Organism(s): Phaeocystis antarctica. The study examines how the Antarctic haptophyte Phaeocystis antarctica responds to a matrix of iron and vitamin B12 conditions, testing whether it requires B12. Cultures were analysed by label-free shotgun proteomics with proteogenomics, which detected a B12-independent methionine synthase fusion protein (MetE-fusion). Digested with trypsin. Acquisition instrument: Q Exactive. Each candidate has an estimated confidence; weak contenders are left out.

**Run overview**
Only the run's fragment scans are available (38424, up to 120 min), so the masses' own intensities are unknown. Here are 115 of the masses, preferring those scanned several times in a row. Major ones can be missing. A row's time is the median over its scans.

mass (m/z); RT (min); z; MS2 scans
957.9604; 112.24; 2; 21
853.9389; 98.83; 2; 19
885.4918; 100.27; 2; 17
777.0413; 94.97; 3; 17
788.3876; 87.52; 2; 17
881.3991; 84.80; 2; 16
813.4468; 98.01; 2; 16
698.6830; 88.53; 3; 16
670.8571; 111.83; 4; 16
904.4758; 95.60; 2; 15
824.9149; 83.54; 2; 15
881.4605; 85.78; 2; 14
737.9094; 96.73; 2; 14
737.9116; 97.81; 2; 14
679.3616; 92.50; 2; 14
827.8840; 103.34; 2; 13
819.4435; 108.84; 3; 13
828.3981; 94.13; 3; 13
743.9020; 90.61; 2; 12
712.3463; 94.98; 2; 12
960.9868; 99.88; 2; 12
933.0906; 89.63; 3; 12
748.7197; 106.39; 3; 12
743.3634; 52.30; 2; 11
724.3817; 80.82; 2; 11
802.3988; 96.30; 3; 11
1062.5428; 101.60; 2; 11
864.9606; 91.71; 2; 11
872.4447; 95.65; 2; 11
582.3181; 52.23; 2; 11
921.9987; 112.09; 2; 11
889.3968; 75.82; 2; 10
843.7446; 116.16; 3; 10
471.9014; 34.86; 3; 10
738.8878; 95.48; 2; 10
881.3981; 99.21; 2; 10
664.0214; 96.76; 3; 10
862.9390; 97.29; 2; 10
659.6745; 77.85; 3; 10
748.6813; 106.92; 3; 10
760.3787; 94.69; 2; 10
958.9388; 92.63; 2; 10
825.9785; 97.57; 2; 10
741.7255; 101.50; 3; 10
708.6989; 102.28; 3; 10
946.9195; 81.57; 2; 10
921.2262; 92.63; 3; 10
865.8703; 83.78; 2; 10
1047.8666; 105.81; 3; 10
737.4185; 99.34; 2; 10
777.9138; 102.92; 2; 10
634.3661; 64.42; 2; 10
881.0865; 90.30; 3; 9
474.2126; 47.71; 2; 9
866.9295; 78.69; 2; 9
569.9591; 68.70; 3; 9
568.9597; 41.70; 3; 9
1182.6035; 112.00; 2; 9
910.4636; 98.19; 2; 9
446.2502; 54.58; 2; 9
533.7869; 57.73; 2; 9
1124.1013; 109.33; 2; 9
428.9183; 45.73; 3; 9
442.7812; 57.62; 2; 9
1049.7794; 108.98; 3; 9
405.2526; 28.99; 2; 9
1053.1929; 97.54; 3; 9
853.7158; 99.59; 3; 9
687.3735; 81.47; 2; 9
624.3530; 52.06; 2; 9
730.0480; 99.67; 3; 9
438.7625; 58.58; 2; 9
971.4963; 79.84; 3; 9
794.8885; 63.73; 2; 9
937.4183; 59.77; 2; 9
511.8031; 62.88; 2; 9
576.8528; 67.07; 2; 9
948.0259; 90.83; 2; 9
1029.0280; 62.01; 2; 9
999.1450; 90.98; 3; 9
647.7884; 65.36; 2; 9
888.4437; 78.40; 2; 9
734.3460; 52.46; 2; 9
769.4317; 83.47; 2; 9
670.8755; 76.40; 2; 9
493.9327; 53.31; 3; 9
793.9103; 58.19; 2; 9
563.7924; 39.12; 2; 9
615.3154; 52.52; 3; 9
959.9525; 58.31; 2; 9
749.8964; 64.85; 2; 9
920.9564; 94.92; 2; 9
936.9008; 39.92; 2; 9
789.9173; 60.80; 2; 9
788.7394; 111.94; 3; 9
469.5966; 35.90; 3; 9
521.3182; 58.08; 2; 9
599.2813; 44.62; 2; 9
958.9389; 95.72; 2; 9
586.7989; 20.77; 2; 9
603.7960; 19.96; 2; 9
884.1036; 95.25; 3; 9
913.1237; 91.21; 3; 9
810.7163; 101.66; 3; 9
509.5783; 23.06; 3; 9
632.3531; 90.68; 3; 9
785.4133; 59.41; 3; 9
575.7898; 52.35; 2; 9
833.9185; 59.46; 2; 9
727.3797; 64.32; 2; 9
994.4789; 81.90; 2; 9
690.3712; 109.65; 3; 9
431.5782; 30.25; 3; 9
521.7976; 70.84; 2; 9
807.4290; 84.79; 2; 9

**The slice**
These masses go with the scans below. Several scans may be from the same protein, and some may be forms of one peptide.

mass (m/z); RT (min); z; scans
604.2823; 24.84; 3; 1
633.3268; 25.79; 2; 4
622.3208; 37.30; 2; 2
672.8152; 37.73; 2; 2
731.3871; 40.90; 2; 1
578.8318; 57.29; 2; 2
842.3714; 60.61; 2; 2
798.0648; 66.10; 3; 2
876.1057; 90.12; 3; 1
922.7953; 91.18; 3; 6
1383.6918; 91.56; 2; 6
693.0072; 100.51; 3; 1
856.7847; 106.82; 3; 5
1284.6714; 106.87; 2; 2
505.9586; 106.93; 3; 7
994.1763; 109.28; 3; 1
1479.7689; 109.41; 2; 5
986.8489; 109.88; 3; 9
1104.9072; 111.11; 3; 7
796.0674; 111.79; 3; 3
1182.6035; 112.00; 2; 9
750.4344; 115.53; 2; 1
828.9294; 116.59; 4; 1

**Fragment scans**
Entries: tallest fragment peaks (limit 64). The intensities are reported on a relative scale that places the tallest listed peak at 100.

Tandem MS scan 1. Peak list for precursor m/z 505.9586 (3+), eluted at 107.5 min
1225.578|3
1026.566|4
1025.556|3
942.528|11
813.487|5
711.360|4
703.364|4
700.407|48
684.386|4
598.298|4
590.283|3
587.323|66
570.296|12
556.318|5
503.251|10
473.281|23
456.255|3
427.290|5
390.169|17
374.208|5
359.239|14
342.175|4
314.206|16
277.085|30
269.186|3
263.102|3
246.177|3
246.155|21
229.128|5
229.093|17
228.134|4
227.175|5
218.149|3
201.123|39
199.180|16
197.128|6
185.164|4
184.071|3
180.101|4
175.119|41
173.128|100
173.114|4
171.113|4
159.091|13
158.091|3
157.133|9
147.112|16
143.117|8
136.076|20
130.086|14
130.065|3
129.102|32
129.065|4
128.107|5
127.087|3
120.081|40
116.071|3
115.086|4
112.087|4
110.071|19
Best match: TVLIM(ox)ELINNIAR
Probability correct: 99%
Source protein: ATP synthase subunit beta (atpB, G9FI98)
Peak annotations: 112.087 (immonium R-NH3) | 158.091 (y1-NH3) | 173.128 (a2) | 175.119 (y1) | 199.180 (LI-CO internal) | 201.123 (b2) | 227.175 (LI internal) | 228.134 (IN internal) | 229.093 (NN internal) | 229.128 (y2-NH3) | 246.155 (y2) | 277.085 (M(ox)E internal) | 314.206 (b3) | 342.175 (INN internal) | 359.239 (y3) | 374.208 (LIM(ox) internal) | 390.169 (IM(ox)E internal) | 427.290 (b4) | 456.255 (y4-NH3) | 473.281 (y4) | 503.251 (LIM(ox)E internal) | 556.318 (b5-H2O) | 570.296 (y5-NH3) | 587.323 (y5) | 700.407 (y6) | 703.364 (b6) | 813.487 (y7) | 942.528 (y8) | 1025.556 (b9-H2O) | 1026.566 (b9-H2O iso1)

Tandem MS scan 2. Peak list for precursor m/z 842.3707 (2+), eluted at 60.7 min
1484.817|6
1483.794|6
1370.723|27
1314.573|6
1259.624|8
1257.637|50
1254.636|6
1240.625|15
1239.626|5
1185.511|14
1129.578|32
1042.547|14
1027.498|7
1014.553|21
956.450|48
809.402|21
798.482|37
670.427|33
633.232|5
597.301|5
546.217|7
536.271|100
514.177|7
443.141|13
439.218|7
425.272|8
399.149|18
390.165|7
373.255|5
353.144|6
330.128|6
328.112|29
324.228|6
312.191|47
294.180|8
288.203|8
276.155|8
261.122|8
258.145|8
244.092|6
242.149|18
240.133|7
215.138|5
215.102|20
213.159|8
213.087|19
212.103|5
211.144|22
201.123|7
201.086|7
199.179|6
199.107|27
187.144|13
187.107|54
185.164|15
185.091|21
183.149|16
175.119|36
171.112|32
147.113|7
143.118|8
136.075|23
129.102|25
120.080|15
Best match: DVDPDDAFSSVPYEK
Probability correct: 99%
Source protein: Peptidase M1 leukotriene A4 hydrolase/aminopeptidase C-terminal domain-containing protein (PANT1444_LOCUS517, A0A7S0DVZ4)
Peak annotations: 120.080 (immonium F) | 129.102 (y1-H2O) | 136.075 (immonium Y) | 147.113 (y1) | 187.107 (a2) | 215.102 (b2) | 258.145 (y2-H2O) | 276.155 (y2) | 328.112 (DPD internal) | 330.128 (b3) | 390.165 (PYE internal) | 399.149 (PDDA internal) | 439.218 (y3) | 443.141 (DPDD internal) | 536.271 (y4) | 546.217 (PDDAF internal) | 809.402 (y7) | 1027.498 (y9)

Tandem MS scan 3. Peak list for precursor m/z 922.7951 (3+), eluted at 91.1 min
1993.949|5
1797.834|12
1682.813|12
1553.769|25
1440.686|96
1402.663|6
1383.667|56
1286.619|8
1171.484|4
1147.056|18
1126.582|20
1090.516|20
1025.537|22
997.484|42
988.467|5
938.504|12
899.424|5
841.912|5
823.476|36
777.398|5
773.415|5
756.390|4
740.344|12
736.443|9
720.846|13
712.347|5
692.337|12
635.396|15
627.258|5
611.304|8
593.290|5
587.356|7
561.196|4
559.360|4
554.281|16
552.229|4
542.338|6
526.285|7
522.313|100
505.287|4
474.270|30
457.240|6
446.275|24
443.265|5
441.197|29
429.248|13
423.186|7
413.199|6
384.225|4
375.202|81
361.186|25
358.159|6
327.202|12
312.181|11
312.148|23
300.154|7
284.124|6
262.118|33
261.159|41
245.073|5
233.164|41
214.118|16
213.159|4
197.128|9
Best match: IFNVLGEPVDELGPC(cam)TSDSTLPIHR
Probability correct: 99%
Source protein: ATP synthase subunit beta (atpB, G9FI98)
Peak annotations: 197.128 (PV internal) | 213.159 (VL internal) | 214.118 (NV internal) | 233.164 (a2) | 261.159 (b2) | 262.118 (FN internal) | 284.124 (GEP internal) | 300.154 (LGE internal) | 312.181 (y2) | 327.202 (NVL internal) | 358.159 (DEL internal) | 361.186 (FNV internal) | 375.202 (b3) | 384.225 (NVLG internal) | 441.197 (EPVD internal) | 446.275 (a4) | 457.240 (b4-NH3) | 474.270 (b4) | 505.287 (y4-NH3) | 522.313 (y4) | 554.281 (PVDEL internal) | 559.360 (a5) | 561.196 (PC(cam)TSD internal) | 587.356 (b5) | 611.304 (PVDELG internal) | 635.396 (y5) | 692.337 (y12 2+) | 720.846 (y13 2+) | 736.443 (y6) | 756.390 (b7-NH3) | 773.415 (b7) | 823.476 (y7) | 841.912 (y15 2+) | 899.424 (y16 2+) | 938.504 (y8) | 997.484 (y18 2+) | 1025.537 (y9) | 1090.516 (y20 2+) | 1126.582 (y10) | 1147.056 (y21 2+) | 1286.619 (y11) | 1383.667 (y12) | 1440.686 (y13) | 1553.769 (y14) | 1682.813 (y15) | 1797.834 (y16) | 1993.949 (y18)

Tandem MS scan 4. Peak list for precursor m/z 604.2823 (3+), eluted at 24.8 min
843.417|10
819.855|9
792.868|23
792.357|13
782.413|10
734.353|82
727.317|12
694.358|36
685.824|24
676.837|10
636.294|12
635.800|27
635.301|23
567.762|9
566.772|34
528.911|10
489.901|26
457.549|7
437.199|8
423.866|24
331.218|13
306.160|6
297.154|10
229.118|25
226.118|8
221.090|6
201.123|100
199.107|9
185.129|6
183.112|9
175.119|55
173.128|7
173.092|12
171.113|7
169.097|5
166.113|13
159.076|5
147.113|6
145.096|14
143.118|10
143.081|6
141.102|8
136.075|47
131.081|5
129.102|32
Best match: DLDPTHAEAANETDRR
Probability correct: 90%
Source protein: S1 motif domain-containing protein (PANT1444_LOCUS20437, A0A7S0I4F2)
Peak annotations: 143.081 (AA internal) | 166.113 (y2 2+) | 171.113 (PT-CO internal) | 175.119 (y1) | 199.107 (PT internal) | 201.123 (a2) | 229.118 (b2) | 331.218 (y2) | 489.901 (y13 3+) | 566.772 (y10 2+) | 635.301 (y11 2+) | 635.800 (y11 2+ iso1) | 685.824 (y12 2+) | 734.353 (y13 2+)

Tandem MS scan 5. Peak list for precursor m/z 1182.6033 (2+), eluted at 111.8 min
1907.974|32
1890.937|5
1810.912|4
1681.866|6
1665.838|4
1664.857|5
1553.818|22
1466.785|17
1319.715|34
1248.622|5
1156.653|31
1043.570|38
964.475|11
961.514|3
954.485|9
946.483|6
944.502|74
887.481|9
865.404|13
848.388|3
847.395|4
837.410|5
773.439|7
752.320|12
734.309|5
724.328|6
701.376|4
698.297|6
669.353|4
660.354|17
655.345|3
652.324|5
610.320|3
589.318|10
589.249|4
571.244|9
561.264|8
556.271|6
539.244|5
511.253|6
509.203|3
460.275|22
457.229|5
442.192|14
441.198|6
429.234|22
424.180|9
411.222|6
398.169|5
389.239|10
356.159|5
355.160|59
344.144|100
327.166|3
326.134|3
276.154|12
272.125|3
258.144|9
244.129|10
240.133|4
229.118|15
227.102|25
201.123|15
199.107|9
Best match: LDDIPEQSFYLVGNLAEAIEK
Probability correct: 99%
Source protein: ATP synthase subunit beta (atpB, G9FI98)
Peak annotations: 199.107 (PE-CO internal) | 201.123 (a2) | 227.102 (PE internal) | 229.118 (b2) | 258.144 (y2-H2O) | 272.125 (AEA internal) | 276.154 (y2) | 326.134 (b3-H2O) | 344.144 (b3) | 355.160 (PEQ internal) | 389.239 (y3) | 398.169 (SFY internal) | 429.234 (a4) | 441.198 (DDIP internal) | 442.192 (PEQS internal) | 457.229 (b4) | 460.275 (y4) | 511.253 (SFYL internal) | 589.318 (y5) | 660.354 (y6) | 752.320 (PEQSFY internal) | 773.439 (y7) | 887.481 (y8) | 944.502 (y9) | 954.485 (y17 2+) | 1043.570 (y10) | 1156.653 (y11) | 1319.715 (y12) | 1466.785 (y13) | 1553.818 (y14) | 1664.857 (y15-NH3) | 1681.866 (y15) | 1810.912 (y16) | 1890.937 (y17-NH3) | 1907.974 (y17)

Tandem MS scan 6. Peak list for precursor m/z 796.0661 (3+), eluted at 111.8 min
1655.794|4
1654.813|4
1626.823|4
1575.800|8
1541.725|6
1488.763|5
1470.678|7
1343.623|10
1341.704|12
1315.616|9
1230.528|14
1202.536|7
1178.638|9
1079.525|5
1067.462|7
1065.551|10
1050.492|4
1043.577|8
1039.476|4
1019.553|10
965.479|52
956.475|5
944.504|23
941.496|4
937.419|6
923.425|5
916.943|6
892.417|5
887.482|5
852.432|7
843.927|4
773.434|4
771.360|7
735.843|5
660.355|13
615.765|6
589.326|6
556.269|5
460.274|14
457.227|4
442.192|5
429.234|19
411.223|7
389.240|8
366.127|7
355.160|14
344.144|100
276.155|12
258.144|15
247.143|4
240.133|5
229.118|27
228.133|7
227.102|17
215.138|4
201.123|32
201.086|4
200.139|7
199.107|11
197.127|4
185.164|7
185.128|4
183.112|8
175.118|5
Best match: none found

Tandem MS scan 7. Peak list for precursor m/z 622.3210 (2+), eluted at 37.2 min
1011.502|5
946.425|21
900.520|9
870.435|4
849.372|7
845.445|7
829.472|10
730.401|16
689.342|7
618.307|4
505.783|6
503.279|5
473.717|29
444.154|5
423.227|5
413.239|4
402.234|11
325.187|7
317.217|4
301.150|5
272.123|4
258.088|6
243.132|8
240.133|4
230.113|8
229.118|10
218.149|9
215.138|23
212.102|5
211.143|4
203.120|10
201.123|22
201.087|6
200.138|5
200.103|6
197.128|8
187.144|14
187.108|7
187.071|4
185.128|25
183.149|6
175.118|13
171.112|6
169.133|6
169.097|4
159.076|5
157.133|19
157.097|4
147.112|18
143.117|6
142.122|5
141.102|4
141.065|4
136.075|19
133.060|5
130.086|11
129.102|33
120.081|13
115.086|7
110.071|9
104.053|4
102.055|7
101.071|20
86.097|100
Best match: ALIPC(cam)ADTPSAK
Probability correct: 99%
Source protein: Peptidase M1 leukotriene A4 hydrolase/aminopeptidase C-terminal domain-containing protein (PANT1444_LOCUS517, A0A7S0DVZ4)
Peak annotations: 86.097 (immonium L/I) | 129.102 (y1-H2O) | 130.086 (y1-NH3) | 141.065 (SA-H2O internal) | 147.112 (y1) | 157.133 (a2) | 159.076 (SA internal) | 183.149 (IP-CO internal) | 185.128 (b2) | 187.071 (AD internal) | 200.138 (y2-H2O) | 201.123 (y2-NH3) | 211.143 (IP internal) | 218.149 (y2) | 258.088 (PC(cam) internal) | 402.234 (y4) | 444.154 (PC(cam)AD internal) | 473.717 (y9 2+) | 503.279 (y5) | 618.307 (y6) | 689.342 (y7) | 849.372 (y8) | 946.425 (y9)

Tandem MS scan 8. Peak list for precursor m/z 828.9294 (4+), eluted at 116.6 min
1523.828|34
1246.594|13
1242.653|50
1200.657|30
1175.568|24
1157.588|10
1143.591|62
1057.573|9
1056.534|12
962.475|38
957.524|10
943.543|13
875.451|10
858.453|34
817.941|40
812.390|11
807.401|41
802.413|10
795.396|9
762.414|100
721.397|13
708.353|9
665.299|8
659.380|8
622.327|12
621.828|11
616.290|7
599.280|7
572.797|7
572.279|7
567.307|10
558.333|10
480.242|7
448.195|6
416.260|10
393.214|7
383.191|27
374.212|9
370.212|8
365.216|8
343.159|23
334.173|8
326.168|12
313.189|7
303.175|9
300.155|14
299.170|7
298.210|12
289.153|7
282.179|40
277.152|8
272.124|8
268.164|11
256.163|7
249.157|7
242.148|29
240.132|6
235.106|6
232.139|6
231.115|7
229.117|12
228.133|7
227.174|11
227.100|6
Best match: GIYPAVDPLDSTSTMLQPAIVGEVHYAIAQR
Probability correct: 90%
Source protein: ATP synthase subunit beta (atpB, G9FI98)
Peak annotations: 256.163 (AIA internal) | 268.164 (PAV internal) | 282.179 (PAI internal) | 303.175 (y2) | 326.168 (DPL internal) | 334.173 (b3) | 374.212 (y3) | 383.191 (PAVD internal) | 480.242 (PAVDP internal) | 558.333 (y5) | 567.307 (PAIVGE internal) | 621.828 (y11 2+) | 622.327 (y11 2+ iso1) | 721.397 (y6) | 762.414 (y14 2+) | 795.396 (b8-H2O) | 817.941 (y15-NH3 2+) | 858.453 (y7) | 957.524 (y8) | 1143.591 (y10) | 1242.653 (y11) | 1523.828 (y14)

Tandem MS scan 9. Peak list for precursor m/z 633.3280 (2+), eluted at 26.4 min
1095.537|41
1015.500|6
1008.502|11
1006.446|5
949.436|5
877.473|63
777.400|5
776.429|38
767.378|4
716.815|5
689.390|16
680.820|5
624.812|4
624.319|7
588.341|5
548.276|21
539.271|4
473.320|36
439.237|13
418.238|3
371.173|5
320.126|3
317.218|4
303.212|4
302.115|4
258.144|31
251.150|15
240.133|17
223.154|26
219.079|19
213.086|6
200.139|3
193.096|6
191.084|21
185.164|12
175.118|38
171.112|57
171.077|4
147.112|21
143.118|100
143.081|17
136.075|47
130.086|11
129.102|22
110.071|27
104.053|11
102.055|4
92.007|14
Best match: AVSMTSTDGLKR
Probability correct: 99%
Source protein: ATP synthase subunit beta (atpB, G9FI98)
Peak annotations: 104.053 (immonium M) | 143.118 (a2) | 171.112 (b2) | 175.118 (y1) | 191.084 (SM-CO internal) | 219.079 (SM internal) | 240.133 (b3-H2O) | 258.144 (b3) | 302.115 (SMT-H2O internal) | 303.212 (y2) | 320.126 (SMT internal) | 371.173 (b4-H2O) | 439.237 (y8 2+) | 473.320 (y4) | 539.271 (y10-H2O 2+) | 548.276 (y10 2+) | 588.341 (y5) | 624.319 (precursor-H2O 2+) | 624.812 (precursor-NH3 2+) | 689.390 (y6) | 776.429 (y7) | 877.473 (y8) | 1008.502 (y9) | 1095.537 (y10)

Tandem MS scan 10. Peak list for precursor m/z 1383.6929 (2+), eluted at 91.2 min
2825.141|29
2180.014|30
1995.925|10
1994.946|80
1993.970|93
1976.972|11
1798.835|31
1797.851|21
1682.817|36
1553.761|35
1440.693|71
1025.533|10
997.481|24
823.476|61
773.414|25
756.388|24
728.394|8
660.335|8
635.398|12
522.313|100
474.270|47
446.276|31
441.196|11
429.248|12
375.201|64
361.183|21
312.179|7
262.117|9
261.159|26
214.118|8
The same neutral mass as scan 3, in a different charge state and at about the same time. Recurring here: that scan's y7, y9, y13, y14, y15, y16, y18 and y18 2+.
Best match: IFNVLGEPVDELGPC(cam)TSDSTLPIHR
Probability correct: 99%
Source protein: ATP synthase subunit beta (atpB, G9FI98)
Peak annotations: 214.118 (NV internal) | 261.159 (b2) | 262.117 (FN internal) | 312.179 (y2) | 375.201 (b3) | 441.196 (EPVD internal) | 446.276 (a4) | 474.270 (b4) | 522.313 (y4) | 635.398 (y5) | 756.388 (b7-NH3) | 773.414 (b7) | 823.476 (y7) | 997.481 (y18 2+) | 1025.533 (y9) | 1440.693 (y13) | 1553.761 (y14) | 1682.817 (y15) | 1797.851 (y16) | 1993.970 (y18) | 2180.014 (y20)

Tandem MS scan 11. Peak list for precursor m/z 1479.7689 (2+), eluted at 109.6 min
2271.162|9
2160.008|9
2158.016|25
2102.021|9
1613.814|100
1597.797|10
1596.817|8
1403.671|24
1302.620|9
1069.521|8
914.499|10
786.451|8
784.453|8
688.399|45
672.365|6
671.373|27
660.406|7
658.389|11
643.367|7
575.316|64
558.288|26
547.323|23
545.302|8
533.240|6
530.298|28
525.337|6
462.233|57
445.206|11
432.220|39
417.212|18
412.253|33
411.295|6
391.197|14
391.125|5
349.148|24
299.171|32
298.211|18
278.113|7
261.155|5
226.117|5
Best match: IYNALIIGSGDEVPITC(cam)EVQQLLGNNK
Probability correct: 99%
Source protein: ATP synthase subunit beta (atpB, G9FI98)
Peak annotations: 261.155 (y2) | 278.113 (YN internal) | 298.211 (ALI internal) | 299.171 (NAL internal) | 349.148 (YNA internal) | 391.125 (TC(cam)E internal) | 391.197 (b3) | 411.295 (ALII internal) | 412.253 (NALI internal) | 432.220 (y4) | 445.206 (b4-NH3) | 462.233 (b4) | 545.302 (y5) | 547.323 (a5) | 558.288 (b5-NH3) | 575.316 (b5) | 658.389 (y6) | 660.406 (a6) | 671.373 (b6-NH3) | 688.399 (b6) | 784.453 (b7-NH3) | 786.451 (y7) | 914.499 (y8) | 1403.671 (y12) | 1596.817 (y14-NH3) | 1613.814 (y14) | 2158.016 (y20) | 2271.162 (y21)

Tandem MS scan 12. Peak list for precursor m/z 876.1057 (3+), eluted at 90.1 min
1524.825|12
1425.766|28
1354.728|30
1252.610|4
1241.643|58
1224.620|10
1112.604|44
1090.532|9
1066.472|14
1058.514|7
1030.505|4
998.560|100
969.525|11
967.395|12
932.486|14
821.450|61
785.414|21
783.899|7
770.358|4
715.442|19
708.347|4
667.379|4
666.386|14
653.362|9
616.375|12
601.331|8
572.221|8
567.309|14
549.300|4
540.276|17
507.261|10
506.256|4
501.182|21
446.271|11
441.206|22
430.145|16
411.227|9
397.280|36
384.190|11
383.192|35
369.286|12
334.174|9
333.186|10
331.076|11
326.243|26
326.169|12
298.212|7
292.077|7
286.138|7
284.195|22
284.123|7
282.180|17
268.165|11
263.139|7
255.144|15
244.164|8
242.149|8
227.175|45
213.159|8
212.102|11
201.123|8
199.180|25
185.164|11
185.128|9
Best match: GIYPAVDPLDSTSTM(ox)LQPAIVGEVH
Probability correct: 85%
Source protein: ATP synthase subunit beta (atpB, G9FI98)
Peak annotations: 212.102 (y4-H2O 2+) | 255.144 (y2) | 334.174 (b3) | 384.190 (y3) | 411.227 (y8 2+) | 441.206 (y4) | 540.276 (y5) | 601.331 (b6) | 653.362 (y6) | 821.450 (y8) | 932.486 (y9-NH3)

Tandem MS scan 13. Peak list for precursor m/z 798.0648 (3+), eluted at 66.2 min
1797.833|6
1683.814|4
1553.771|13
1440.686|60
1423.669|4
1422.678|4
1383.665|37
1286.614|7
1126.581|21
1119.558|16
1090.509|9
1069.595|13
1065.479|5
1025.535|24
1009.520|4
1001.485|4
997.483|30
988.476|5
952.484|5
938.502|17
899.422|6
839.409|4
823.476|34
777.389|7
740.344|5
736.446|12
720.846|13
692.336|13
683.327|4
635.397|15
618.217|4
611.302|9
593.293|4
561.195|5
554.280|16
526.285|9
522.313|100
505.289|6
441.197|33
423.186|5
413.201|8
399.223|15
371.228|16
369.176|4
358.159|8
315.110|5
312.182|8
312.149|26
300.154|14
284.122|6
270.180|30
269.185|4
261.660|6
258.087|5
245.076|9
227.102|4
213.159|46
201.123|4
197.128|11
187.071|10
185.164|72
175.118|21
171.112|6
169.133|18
Relative to scan 3, the neutral mass is about 374.19 Da lighter. The peaks in common include that scan's y12 2+, y13, y13 2+, y14, y16, y16 2+, y18 2+ and y20 2+. Moved by the same mass: scan 3's b5 to 213.159 (b2 here), b7 to 399.223 (b4 here).
Best match: VLGEPVDELGPC(cam)TSDSTLPIHR
Probability correct: 99%
Source protein: ATP synthase subunit beta (atpB, G9FI98)
Peak annotations: 169.133 (PV-CO internal) | 171.112 (LG internal) | 175.118 (y1) | 185.164 (a2) | 187.071 (GE internal) | 197.128 (PV internal) | 213.159 (b2) | 227.102 (EP internal) | 245.076 (DE internal) | 261.660 (y4 2+) | 270.180 (b3) | 284.122 (GEP internal) | 300.154 (LGE internal) | 315.110 (GPC(cam) internal) | 358.159 (DEL internal) | 371.228 (a4) | 399.223 (b4) | 441.197 (EPVD internal) | 505.289 (y4-NH3) | 522.313 (y4) | 554.280 (PVDEL internal) | 561.195 (PC(cam)TSD internal) | 611.302 (PVDELG internal) | 635.397 (y5) | 683.327 (y12-H2O 2+) | 692.336 (y12 2+) | 720.846 (y13 2+) | 736.446 (y6) | 777.389 (y14 2+) | 823.476 (y7) | 839.409 (b8) | 899.422 (y16 2+) | 938.502 (y8) | 988.476 (y18-H2O 2+) | 997.483 (y18 2+) | 1009.520 (b10) | 1025.535 (y9) | 1090.509 (y20 2+) | 1126.581 (y10) | 1286.614 (y11) | 1383.665 (y12) | 1422.678 (y13-H2O) | 1423.669 (y13-NH3) | 1440.686 (y13) | 1553.771 (y14) | 1797.833 (y16)

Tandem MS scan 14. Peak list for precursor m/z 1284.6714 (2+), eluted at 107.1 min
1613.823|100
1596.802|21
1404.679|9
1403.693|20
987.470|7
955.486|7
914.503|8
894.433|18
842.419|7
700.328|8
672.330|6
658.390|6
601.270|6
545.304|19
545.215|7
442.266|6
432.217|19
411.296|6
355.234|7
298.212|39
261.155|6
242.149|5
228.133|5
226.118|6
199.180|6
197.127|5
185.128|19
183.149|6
Compared with scan 11, this peptide measures about 390.20 Da lighter. Shared peaks include scan 11's y2, y4, y5, y6, y8, y12 and y14. Moved by the same mass: that scan's b5 to 185.128 (b2 here), b6 to 298.212 (b3 here).
Best match: ALIIGSGDEVPITC(cam)EVQQLLGNNK
Probability correct: 90%
Source protein: ATP synthase subunit beta (atpB, G9FI98)
Peak annotations: 185.128 (b2) | 197.127 (VP internal) | 228.133 (VQ internal) | 242.149 (QL internal) | 261.155 (y2) | 298.212 (b3) | 355.234 (QLL internal) | 411.296 (b4) | 432.217 (y4) | 545.304 (y5) | 658.390 (y6) | 700.328 (PITC(cam)EV internal) | 914.503 (y8) | 1403.693 (y12) | 1596.802 (y14-NH3) | 1613.823 (y14)

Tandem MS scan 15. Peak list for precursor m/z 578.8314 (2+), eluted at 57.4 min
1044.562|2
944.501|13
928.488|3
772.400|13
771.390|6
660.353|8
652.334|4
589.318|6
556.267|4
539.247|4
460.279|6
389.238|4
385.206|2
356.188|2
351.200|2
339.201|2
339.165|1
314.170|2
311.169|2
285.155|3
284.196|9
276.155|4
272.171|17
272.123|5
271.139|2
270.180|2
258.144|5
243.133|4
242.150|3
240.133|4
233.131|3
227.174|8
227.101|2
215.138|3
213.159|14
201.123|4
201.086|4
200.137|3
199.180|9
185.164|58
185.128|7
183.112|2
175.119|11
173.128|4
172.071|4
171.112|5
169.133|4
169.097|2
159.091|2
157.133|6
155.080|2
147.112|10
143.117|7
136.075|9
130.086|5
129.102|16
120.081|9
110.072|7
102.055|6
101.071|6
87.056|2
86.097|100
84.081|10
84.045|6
Compared with scan 5, this peptide measures about 1207.54 Da lighter. Recurring here: that scan's y2, y3, y4, y5, y6 and y9.
Best match: LVGNLAEAIEK
Probability correct: 99%
Source protein: ATP synthase subunit beta (atpB, G9FI98)
Peak annotations: 84.045 (immonium E-H2O) | 84.081 (immonium K-NH3) | 86.097 (immonium L/I) | 87.056 (immonium N) | 102.055 (immonium E) | 129.102 (y1-H2O) | 130.086 (y1-NH3) | 147.112 (y1) | 157.133 (LA-CO internal) | 172.071 (GN internal) | 185.128 (LA internal) | 185.164 (a2) | 201.086 (AE internal) | 213.159 (b2) | 215.138 (IE-CO internal) | 243.133 (IE internal) | 258.144 (y2-H2O) | 270.180 (b3) | 271.139 (VGN internal) | 272.123 (AEA internal) | 276.155 (y2) | 285.155 (GNL internal) | 314.170 (LAE internal) | 385.206 (LAEA internal) | 389.238 (y3) | 460.279 (y4) | 589.318 (y5) | 660.353 (y6) | 944.501 (y9)

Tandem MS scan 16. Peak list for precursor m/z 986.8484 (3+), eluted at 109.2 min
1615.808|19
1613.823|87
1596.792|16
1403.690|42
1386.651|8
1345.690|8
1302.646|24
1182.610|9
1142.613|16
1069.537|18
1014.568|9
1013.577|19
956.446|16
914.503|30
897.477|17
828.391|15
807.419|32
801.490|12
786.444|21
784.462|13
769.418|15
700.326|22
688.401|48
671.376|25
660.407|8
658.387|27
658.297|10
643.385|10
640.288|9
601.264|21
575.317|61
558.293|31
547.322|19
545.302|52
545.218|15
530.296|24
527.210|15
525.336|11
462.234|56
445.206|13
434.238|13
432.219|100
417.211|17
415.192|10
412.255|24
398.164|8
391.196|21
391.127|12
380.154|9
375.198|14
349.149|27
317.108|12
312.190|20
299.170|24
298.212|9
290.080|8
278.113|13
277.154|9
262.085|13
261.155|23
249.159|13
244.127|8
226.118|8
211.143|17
The same neutral mass as scan 11, at another charge and at about the same time. Recurring here: scan 11's y2, y4, y5, y6, y7, y8, y12 and y14.
Best match: IYNALIIGSGDEVPITC(cam)EVQQLLGNNK
Probability correct: 99%
Source protein: ATP synthase subunit beta (atpB, G9FI98)
Peak annotations: 211.143 (PI internal) | 244.127 (y2-NH3) | 249.159 (a2) | 261.155 (y2) | 262.085 (TC(cam) internal) | 277.154 (b2) | 278.113 (YN internal) | 290.080 (C(cam)E internal) | 298.212 (ALI internal) | 299.170 (NAL internal) | 312.190 (PIT internal) | 317.108 (GSGD internal) | 349.149 (YNA internal) | 375.198 (y3) | 391.127 (TC(cam)E internal) | 391.196 (b3) | 412.255 (NALI internal) | 415.192 (y4-NH3) | 432.219 (y4) | 434.238 (a4) | 445.206 (b4-NH3) | 462.234 (b4) | 545.302 (y5) | 547.322 (a5) | 558.293 (b5-NH3) | 575.317 (b5) | 601.264 (PITC(cam)E internal) | 658.387 (y6) | 660.407 (a6) | 671.376 (b6-NH3) | 688.401 (b6) | 700.326 (PITC(cam)EV internal) | 769.418 (y7-NH3) | 784.462 (b7-NH3) | 786.444 (y7) | 801.490 (b7) | 807.419 (y14 2+) | 897.477 (y8-NH3) | 914.503 (y8) | 1013.577 (y9) | 1142.613 (y10) | 1302.646 (y11) | 1345.690 (b13) | 1403.690 (y12) | 1596.792 (y14-NH3) | 1613.823 (y14)

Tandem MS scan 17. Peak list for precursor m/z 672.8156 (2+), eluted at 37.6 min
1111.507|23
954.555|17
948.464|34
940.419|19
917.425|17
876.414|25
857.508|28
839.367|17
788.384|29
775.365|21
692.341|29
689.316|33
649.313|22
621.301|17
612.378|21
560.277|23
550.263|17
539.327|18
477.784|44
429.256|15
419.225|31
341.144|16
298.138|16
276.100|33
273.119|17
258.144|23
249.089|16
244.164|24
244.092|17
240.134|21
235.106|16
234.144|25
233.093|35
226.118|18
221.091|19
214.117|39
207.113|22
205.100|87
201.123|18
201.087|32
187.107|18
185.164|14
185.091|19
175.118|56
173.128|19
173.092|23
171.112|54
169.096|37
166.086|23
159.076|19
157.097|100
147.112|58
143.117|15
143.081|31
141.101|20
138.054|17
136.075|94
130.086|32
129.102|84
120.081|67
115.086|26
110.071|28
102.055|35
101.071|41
Best match: IGSFTM(ox)AAMGQSK
Probability correct: 99%
Source protein: magnesium chelatase (PANT1444_LOCUS16355, A0A6T7T859)
Peak annotations: 101.071 (immonium Q) | 120.081 (immonium F) | 129.102 (y1-H2O) | 130.086 (y1-NH3) | 143.117 (a2) | 147.112 (y1) | 171.112 (b2) | 234.144 (y2) | 240.134 (b3-H2O) | 258.144 (b3) | 273.119 (GQS internal) | 419.225 (y4) | 550.263 (y5) | 621.301 (y6) | 692.341 (y7) | 839.367 (y8) | 940.419 (y9)

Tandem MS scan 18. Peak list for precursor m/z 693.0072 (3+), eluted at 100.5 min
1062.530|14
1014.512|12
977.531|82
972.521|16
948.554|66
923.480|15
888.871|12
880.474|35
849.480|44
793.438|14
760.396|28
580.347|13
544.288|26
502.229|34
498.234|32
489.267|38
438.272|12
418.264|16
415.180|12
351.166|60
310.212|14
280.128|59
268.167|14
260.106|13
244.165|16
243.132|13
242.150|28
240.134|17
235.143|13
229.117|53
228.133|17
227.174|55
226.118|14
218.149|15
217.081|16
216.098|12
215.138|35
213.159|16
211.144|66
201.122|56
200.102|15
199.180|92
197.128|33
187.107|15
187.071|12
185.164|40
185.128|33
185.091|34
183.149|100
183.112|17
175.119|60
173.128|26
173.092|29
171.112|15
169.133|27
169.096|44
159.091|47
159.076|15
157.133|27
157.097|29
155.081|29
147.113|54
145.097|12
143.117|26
Best match: (pyro)-QAPAFADLDTSPSVFETGIK
Probability correct: 90%
Source protein: ATP synthase subunit beta (atpB, G9FI98)
Peak annotations: 147.113 (y1) | 155.081 (a2) | 201.122 (y4-NH3 2+) | 240.134 (APA internal) | 280.128 (b3) | 351.166 (b4) | 415.180 (ADLD internal) | 418.264 (y4) | 489.267 (y9 2+) | 498.234 (b5) | 502.229 (PAFAD internal) | 793.438 (y7) | 880.474 (y8) | 977.531 (y9)

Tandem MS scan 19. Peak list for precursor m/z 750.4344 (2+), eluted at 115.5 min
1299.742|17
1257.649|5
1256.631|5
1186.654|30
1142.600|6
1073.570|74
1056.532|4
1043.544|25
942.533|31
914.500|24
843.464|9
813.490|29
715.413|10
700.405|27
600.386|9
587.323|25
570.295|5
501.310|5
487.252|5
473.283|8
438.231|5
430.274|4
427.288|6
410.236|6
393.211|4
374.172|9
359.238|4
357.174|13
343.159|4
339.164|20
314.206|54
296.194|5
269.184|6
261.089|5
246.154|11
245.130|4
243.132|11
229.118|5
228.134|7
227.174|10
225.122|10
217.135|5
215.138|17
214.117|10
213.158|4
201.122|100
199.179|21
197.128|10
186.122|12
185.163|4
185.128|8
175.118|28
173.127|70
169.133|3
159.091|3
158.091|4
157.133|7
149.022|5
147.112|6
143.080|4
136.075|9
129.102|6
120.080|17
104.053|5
Relative to scan 1, this peptide measures about 16.00 Da lighter. Recurring here: scan 1's y1, y2, y3, y4, y5, y6, y7 and y8.
Best match: TVLIMELINNIAR
Probability correct: 99%
Source protein: ATP synthase subunit beta (atpB, G9FI98)
Peak annotations: 104.053 (immonium M) | 157.133 (IA-CO internal) | 158.091 (y1-NH3) | 173.127 (a2) | 175.118 (y1) | 185.128 (IA internal) | 185.163 (VL-CO internal) | 199.179 (LI-CO internal) | 201.122 (b2) | 213.158 (VL internal) | 215.138 (EL-CO internal) | 217.135 (IM-CO internal) | 225.122 (EL-H2O internal) | 227.174 (LI internal) | 228.134 (IN internal) | 243.132 (EL internal) | 245.130 (IM internal) | 246.154 (y2) | 261.089 (ME internal) | 296.194 (b3-H2O) | 314.206 (b3) | 359.238 (y3) | 374.172 (IME internal) | 427.288 (b4) | 473.283 (y4) | 487.252 (LIME internal) | 570.295 (y5-NH3) | 587.323 (y5) | 700.405 (y6) | 813.490 (y7) | 942.533 (y8) | 1073.570 (y9) | 1186.654 (y10) | 1299.742 (y11)

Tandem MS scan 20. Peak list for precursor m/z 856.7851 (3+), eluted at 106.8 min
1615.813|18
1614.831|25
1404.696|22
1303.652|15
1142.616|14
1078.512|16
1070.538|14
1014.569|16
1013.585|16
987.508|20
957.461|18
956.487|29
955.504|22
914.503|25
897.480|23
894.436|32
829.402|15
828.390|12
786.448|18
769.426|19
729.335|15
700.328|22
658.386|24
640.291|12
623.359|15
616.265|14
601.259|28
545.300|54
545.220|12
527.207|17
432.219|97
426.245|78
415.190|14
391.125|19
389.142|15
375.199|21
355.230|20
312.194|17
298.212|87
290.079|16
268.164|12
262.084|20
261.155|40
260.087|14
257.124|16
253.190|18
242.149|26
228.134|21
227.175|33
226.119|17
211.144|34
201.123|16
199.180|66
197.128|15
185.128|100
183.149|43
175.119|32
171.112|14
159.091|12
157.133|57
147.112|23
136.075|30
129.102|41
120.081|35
Same neutral mass as scan 14, in a different charge state and at about the same time. Recurring here: scan 14's b2, b3, y2, y4, y5, y6 and y8.
Best match: ALIIGSGDEVPITC(cam)EVQQLLGNNK
Probability correct: 99%
Source protein: ATP synthase subunit beta (atpB, G9FI98)
Peak annotations: 129.102 (y1-H2O) | 147.112 (y1) | 157.133 (a2) | 185.128 (b2) | 260.087 (SGD internal) | 261.155 (y2) | 298.212 (b3) | 312.194 (PIT internal) | 355.230 (QLL internal) | 375.199 (y3) | 391.125 (TC(cam)E internal) | 415.190 (y4-NH3) | 432.219 (y4) | 545.300 (y5) | 601.259 (PITC(cam)E internal) | 658.386 (y6) | 700.328 (PITC(cam)EV internal) | 769.426 (y7-NH3) | 786.448 (y7) | 897.480 (y8-NH3) | 914.503 (y8) | 955.504 (b10) | 1142.616 (y10)

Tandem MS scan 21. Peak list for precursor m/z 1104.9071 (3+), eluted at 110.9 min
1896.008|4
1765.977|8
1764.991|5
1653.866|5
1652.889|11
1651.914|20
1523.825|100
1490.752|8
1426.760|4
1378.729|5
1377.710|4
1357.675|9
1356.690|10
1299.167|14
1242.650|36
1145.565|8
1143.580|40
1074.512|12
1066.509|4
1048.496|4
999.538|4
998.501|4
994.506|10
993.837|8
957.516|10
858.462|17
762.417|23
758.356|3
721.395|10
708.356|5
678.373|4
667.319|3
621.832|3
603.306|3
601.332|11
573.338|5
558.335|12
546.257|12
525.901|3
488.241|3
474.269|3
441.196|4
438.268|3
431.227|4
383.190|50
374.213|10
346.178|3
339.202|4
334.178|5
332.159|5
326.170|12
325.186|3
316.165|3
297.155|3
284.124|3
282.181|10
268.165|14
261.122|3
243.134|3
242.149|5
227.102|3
The same neutral mass as scan 8, at another charge, but 6 min earlier. Shared peaks include that scan's y6, y7, y8, y10, y11, y11 2+, y14 and y14 2+.
Best match: GIYPAVDPLDSTSTMLQPAIVGEVHYAIAQR
Probability correct: 90%
Source protein: ATP synthase subunit beta (atpB, G9FI98)
Peak annotations: 242.149 (LQ internal) | 261.122 (YP internal) | 268.165 (PAV internal) | 282.181 (PAI internal) | 297.155 (QPA internal) | 316.165 (b3-H2O) | 326.170 (DPL internal) | 332.159 (YPA internal) | 334.178 (b3) | 339.202 (LQP internal) | 346.178 (TML internal) | 374.213 (y3) | 383.190 (PAVD internal) | 431.227 (b4) | 438.268 (PAIVG internal) | 441.196 (DPLD internal) | 558.335 (y5) | 573.338 (a6) | 601.332 (b6) | 621.832 (y11 2+) | 678.373 (y12 2+) | 721.395 (y6) | 762.417 (y14 2+) | 858.462 (y7) | 957.516 (y8) | 993.837 (y28 3+) | 1143.580 (y10) | 1242.650 (y11) | 1299.167 (y24 2+) | 1356.690 (y25 2+) | 1426.760 (y13) | 1523.825 (y14) | 1764.991 (y16) | 1896.008 (y17)

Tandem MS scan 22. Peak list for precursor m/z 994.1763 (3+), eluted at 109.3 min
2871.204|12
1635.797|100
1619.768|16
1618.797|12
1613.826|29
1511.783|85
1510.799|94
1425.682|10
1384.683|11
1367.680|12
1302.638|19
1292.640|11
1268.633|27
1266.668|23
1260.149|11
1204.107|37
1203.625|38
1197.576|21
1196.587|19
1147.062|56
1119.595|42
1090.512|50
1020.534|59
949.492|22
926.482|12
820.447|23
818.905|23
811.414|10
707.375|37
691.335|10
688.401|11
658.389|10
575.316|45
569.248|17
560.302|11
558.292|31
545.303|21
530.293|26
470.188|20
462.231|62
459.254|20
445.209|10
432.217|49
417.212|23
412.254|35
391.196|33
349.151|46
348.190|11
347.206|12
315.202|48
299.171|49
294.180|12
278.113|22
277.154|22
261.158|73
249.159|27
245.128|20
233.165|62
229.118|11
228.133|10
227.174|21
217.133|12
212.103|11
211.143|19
Against scan 16, the neutral mass is about 21.98 Da heavier. Shared peaks include scan 16's b5, b6, y2, y4, y5, y6, y11 and y14. Moved by the same mass: scan 16's b13 to 1367.680.
Best match: IYNALIIGSGDEVPITC(cam)EVQQLLGNNK and a sodium ion in place of a proton (+21.982 Da), position not fixed by the fragments
Probability correct: 90%
Source protein: ATP synthase subunit beta (atpB, G9FI98)
Peak annotations: 249.159 (a2) | 261.158 (y2) | 277.154 (b2) | 299.171 (NAL internal) | 349.151 (YNA internal) | 391.196 (b3) | 412.254 (NALI internal) | 432.217 (y4) | 445.209 (b4-NH3) | 462.231 (b4) | 545.303 (y5) | 558.292 (b5-NH3) | 575.316 (b5) | 658.389 (y6) | 688.401 (b6) | 1090.512 (y20 2+) | 1147.062 (y21 2+) | 1203.625 (y22 2+) | 1260.149 (y23 2+) | 1268.633 (b12) | 1302.638 (y11) | 1367.680 (b13) | 1425.682 (y26-NH3 2+) | 1613.826 (y14)

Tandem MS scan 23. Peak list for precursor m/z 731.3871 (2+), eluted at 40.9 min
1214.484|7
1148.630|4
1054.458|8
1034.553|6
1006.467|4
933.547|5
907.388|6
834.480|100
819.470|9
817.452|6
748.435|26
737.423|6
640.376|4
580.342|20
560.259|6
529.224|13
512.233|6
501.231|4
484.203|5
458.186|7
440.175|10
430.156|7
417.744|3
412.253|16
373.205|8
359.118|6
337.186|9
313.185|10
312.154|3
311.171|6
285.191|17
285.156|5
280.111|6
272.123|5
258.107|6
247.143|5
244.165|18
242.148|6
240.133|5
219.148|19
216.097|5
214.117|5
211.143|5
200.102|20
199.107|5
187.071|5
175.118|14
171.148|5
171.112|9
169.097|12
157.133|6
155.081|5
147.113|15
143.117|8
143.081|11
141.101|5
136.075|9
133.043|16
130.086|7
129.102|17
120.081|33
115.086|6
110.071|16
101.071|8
Best match: VGDADAVPPPPLASR
Probability correct: 99%
Source protein: Peptidase M1 leukotriene A4 hydrolase/aminopeptidase C-terminal domain-containing protein (PANT1444_LOCUS517, A0A7S0DVZ4)
Peak annotations: 129.102 (a2) | 175.118 (y1) | 258.107 (ADA internal) | 272.123 (b3) | 359.118 (GDAD internal) | 417.744 (y8 2+) | 440.175 (b5-H2O) | 458.186 (b5) | 501.231 (a6) | 529.224 (b6) | 640.376 (y6) | 737.423 (y7) | 817.452 (y8-NH3) | 834.480 (y8) | 933.547 (y9)

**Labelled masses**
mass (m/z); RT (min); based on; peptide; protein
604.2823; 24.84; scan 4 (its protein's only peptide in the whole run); DLDPTHAEAANETDRR; S1 motif domain-containing protein (A0A7S0I4F2) (rests on one peptide)
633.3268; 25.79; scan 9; AVSMTSTDGLKR; atpB
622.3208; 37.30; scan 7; ALIPC(cam)ADTPSAK; Peptidase M1 leukotriene A4 hydrolase/aminopeptidase C-terminal domain-containing protein (A0A7S0DVZ4)
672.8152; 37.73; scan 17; IGSFTM(ox)AAMGQSK; magnesium chelatase (A0A6T7T859)
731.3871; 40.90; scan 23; VGDADAVPPPPLASR; Peptidase M1 leukotriene A4 hydrolase/aminopeptidase C-terminal domain-containing protein (A0A7S0DVZ4)
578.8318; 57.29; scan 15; LVGNLAEAIEK; atpB
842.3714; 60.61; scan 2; DVDPDDAFSSVPYEK; Peptidase M1 leukotriene A4 hydrolase/aminopeptidase C-terminal domain-containing protein (A0A7S0DVZ4)
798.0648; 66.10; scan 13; VLGEPVDELGPC(cam)TSDSTLPIHR; atpB
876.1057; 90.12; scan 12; GIYPAVDPLDSTSTM(ox)LQPAIVGEVH; atpB
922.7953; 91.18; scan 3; IFNVLGEPVDELGPC(cam)TSDSTLPIHR; atpB
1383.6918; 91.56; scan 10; IFNVLGEPVDELGPC(cam)TSDSTLPIHR; atpB
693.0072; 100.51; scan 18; (pyro)-QAPAFADLDTSPSVFETGIK; atpB
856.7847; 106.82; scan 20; ALIIGSGDEVPITC(cam)EVQQLLGNNK; atpB
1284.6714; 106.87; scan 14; ALIIGSGDEVPITC(cam)EVQQLLGNNK; atpB
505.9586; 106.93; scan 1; TVLIM(ox)ELINNIAR; atpB
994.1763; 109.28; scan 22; IYNALIIGSGDEVPITC(cam)EVQQLLGNNK plus a sodium ion in place of a proton (+21.982 Da), site not determined; atpB
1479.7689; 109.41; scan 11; IYNALIIGSGDEVPITC(cam)EVQQLLGNNK; atpB
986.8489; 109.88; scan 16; IYNALIIGSGDEVPITC(cam)EVQQLLGNNK; atpB
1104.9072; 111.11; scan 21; GIYPAVDPLDSTSTMLQPAIVGEVHYAIAQR; atpB
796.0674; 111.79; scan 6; unassigned; -
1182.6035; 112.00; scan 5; LDDIPEQSFYLVGNLAEAIEK; atpB
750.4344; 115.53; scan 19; TVLIMELINNIAR; atpB
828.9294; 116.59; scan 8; GIYPAVDPLDSTSTMLQPAIVGEVHYAIAQR; atpB

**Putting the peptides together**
- Scans 1, 3, 5, 8, 9, 10, 11, 12, 13, 14, 15, 16, 18, 19, 20, 21 and 22: 11 peptides of ATP synthase subunit beta (atpB, G9FI98). These scans cover residues 31-57, 60-71, 94-138, 163-175, 344-374 and 450-470 of its 475 residues.
- Scans 2, 7 and 23: 3 peptides of Peptidase M1 leukotriene A4 hydrolase/aminopeptidase C-terminal domain-containing protein (PANT1444_LOCUS517, A0A7S0DVZ4). These scans cover residues 158-169, 389-403 and 533-547 of its 642 residues.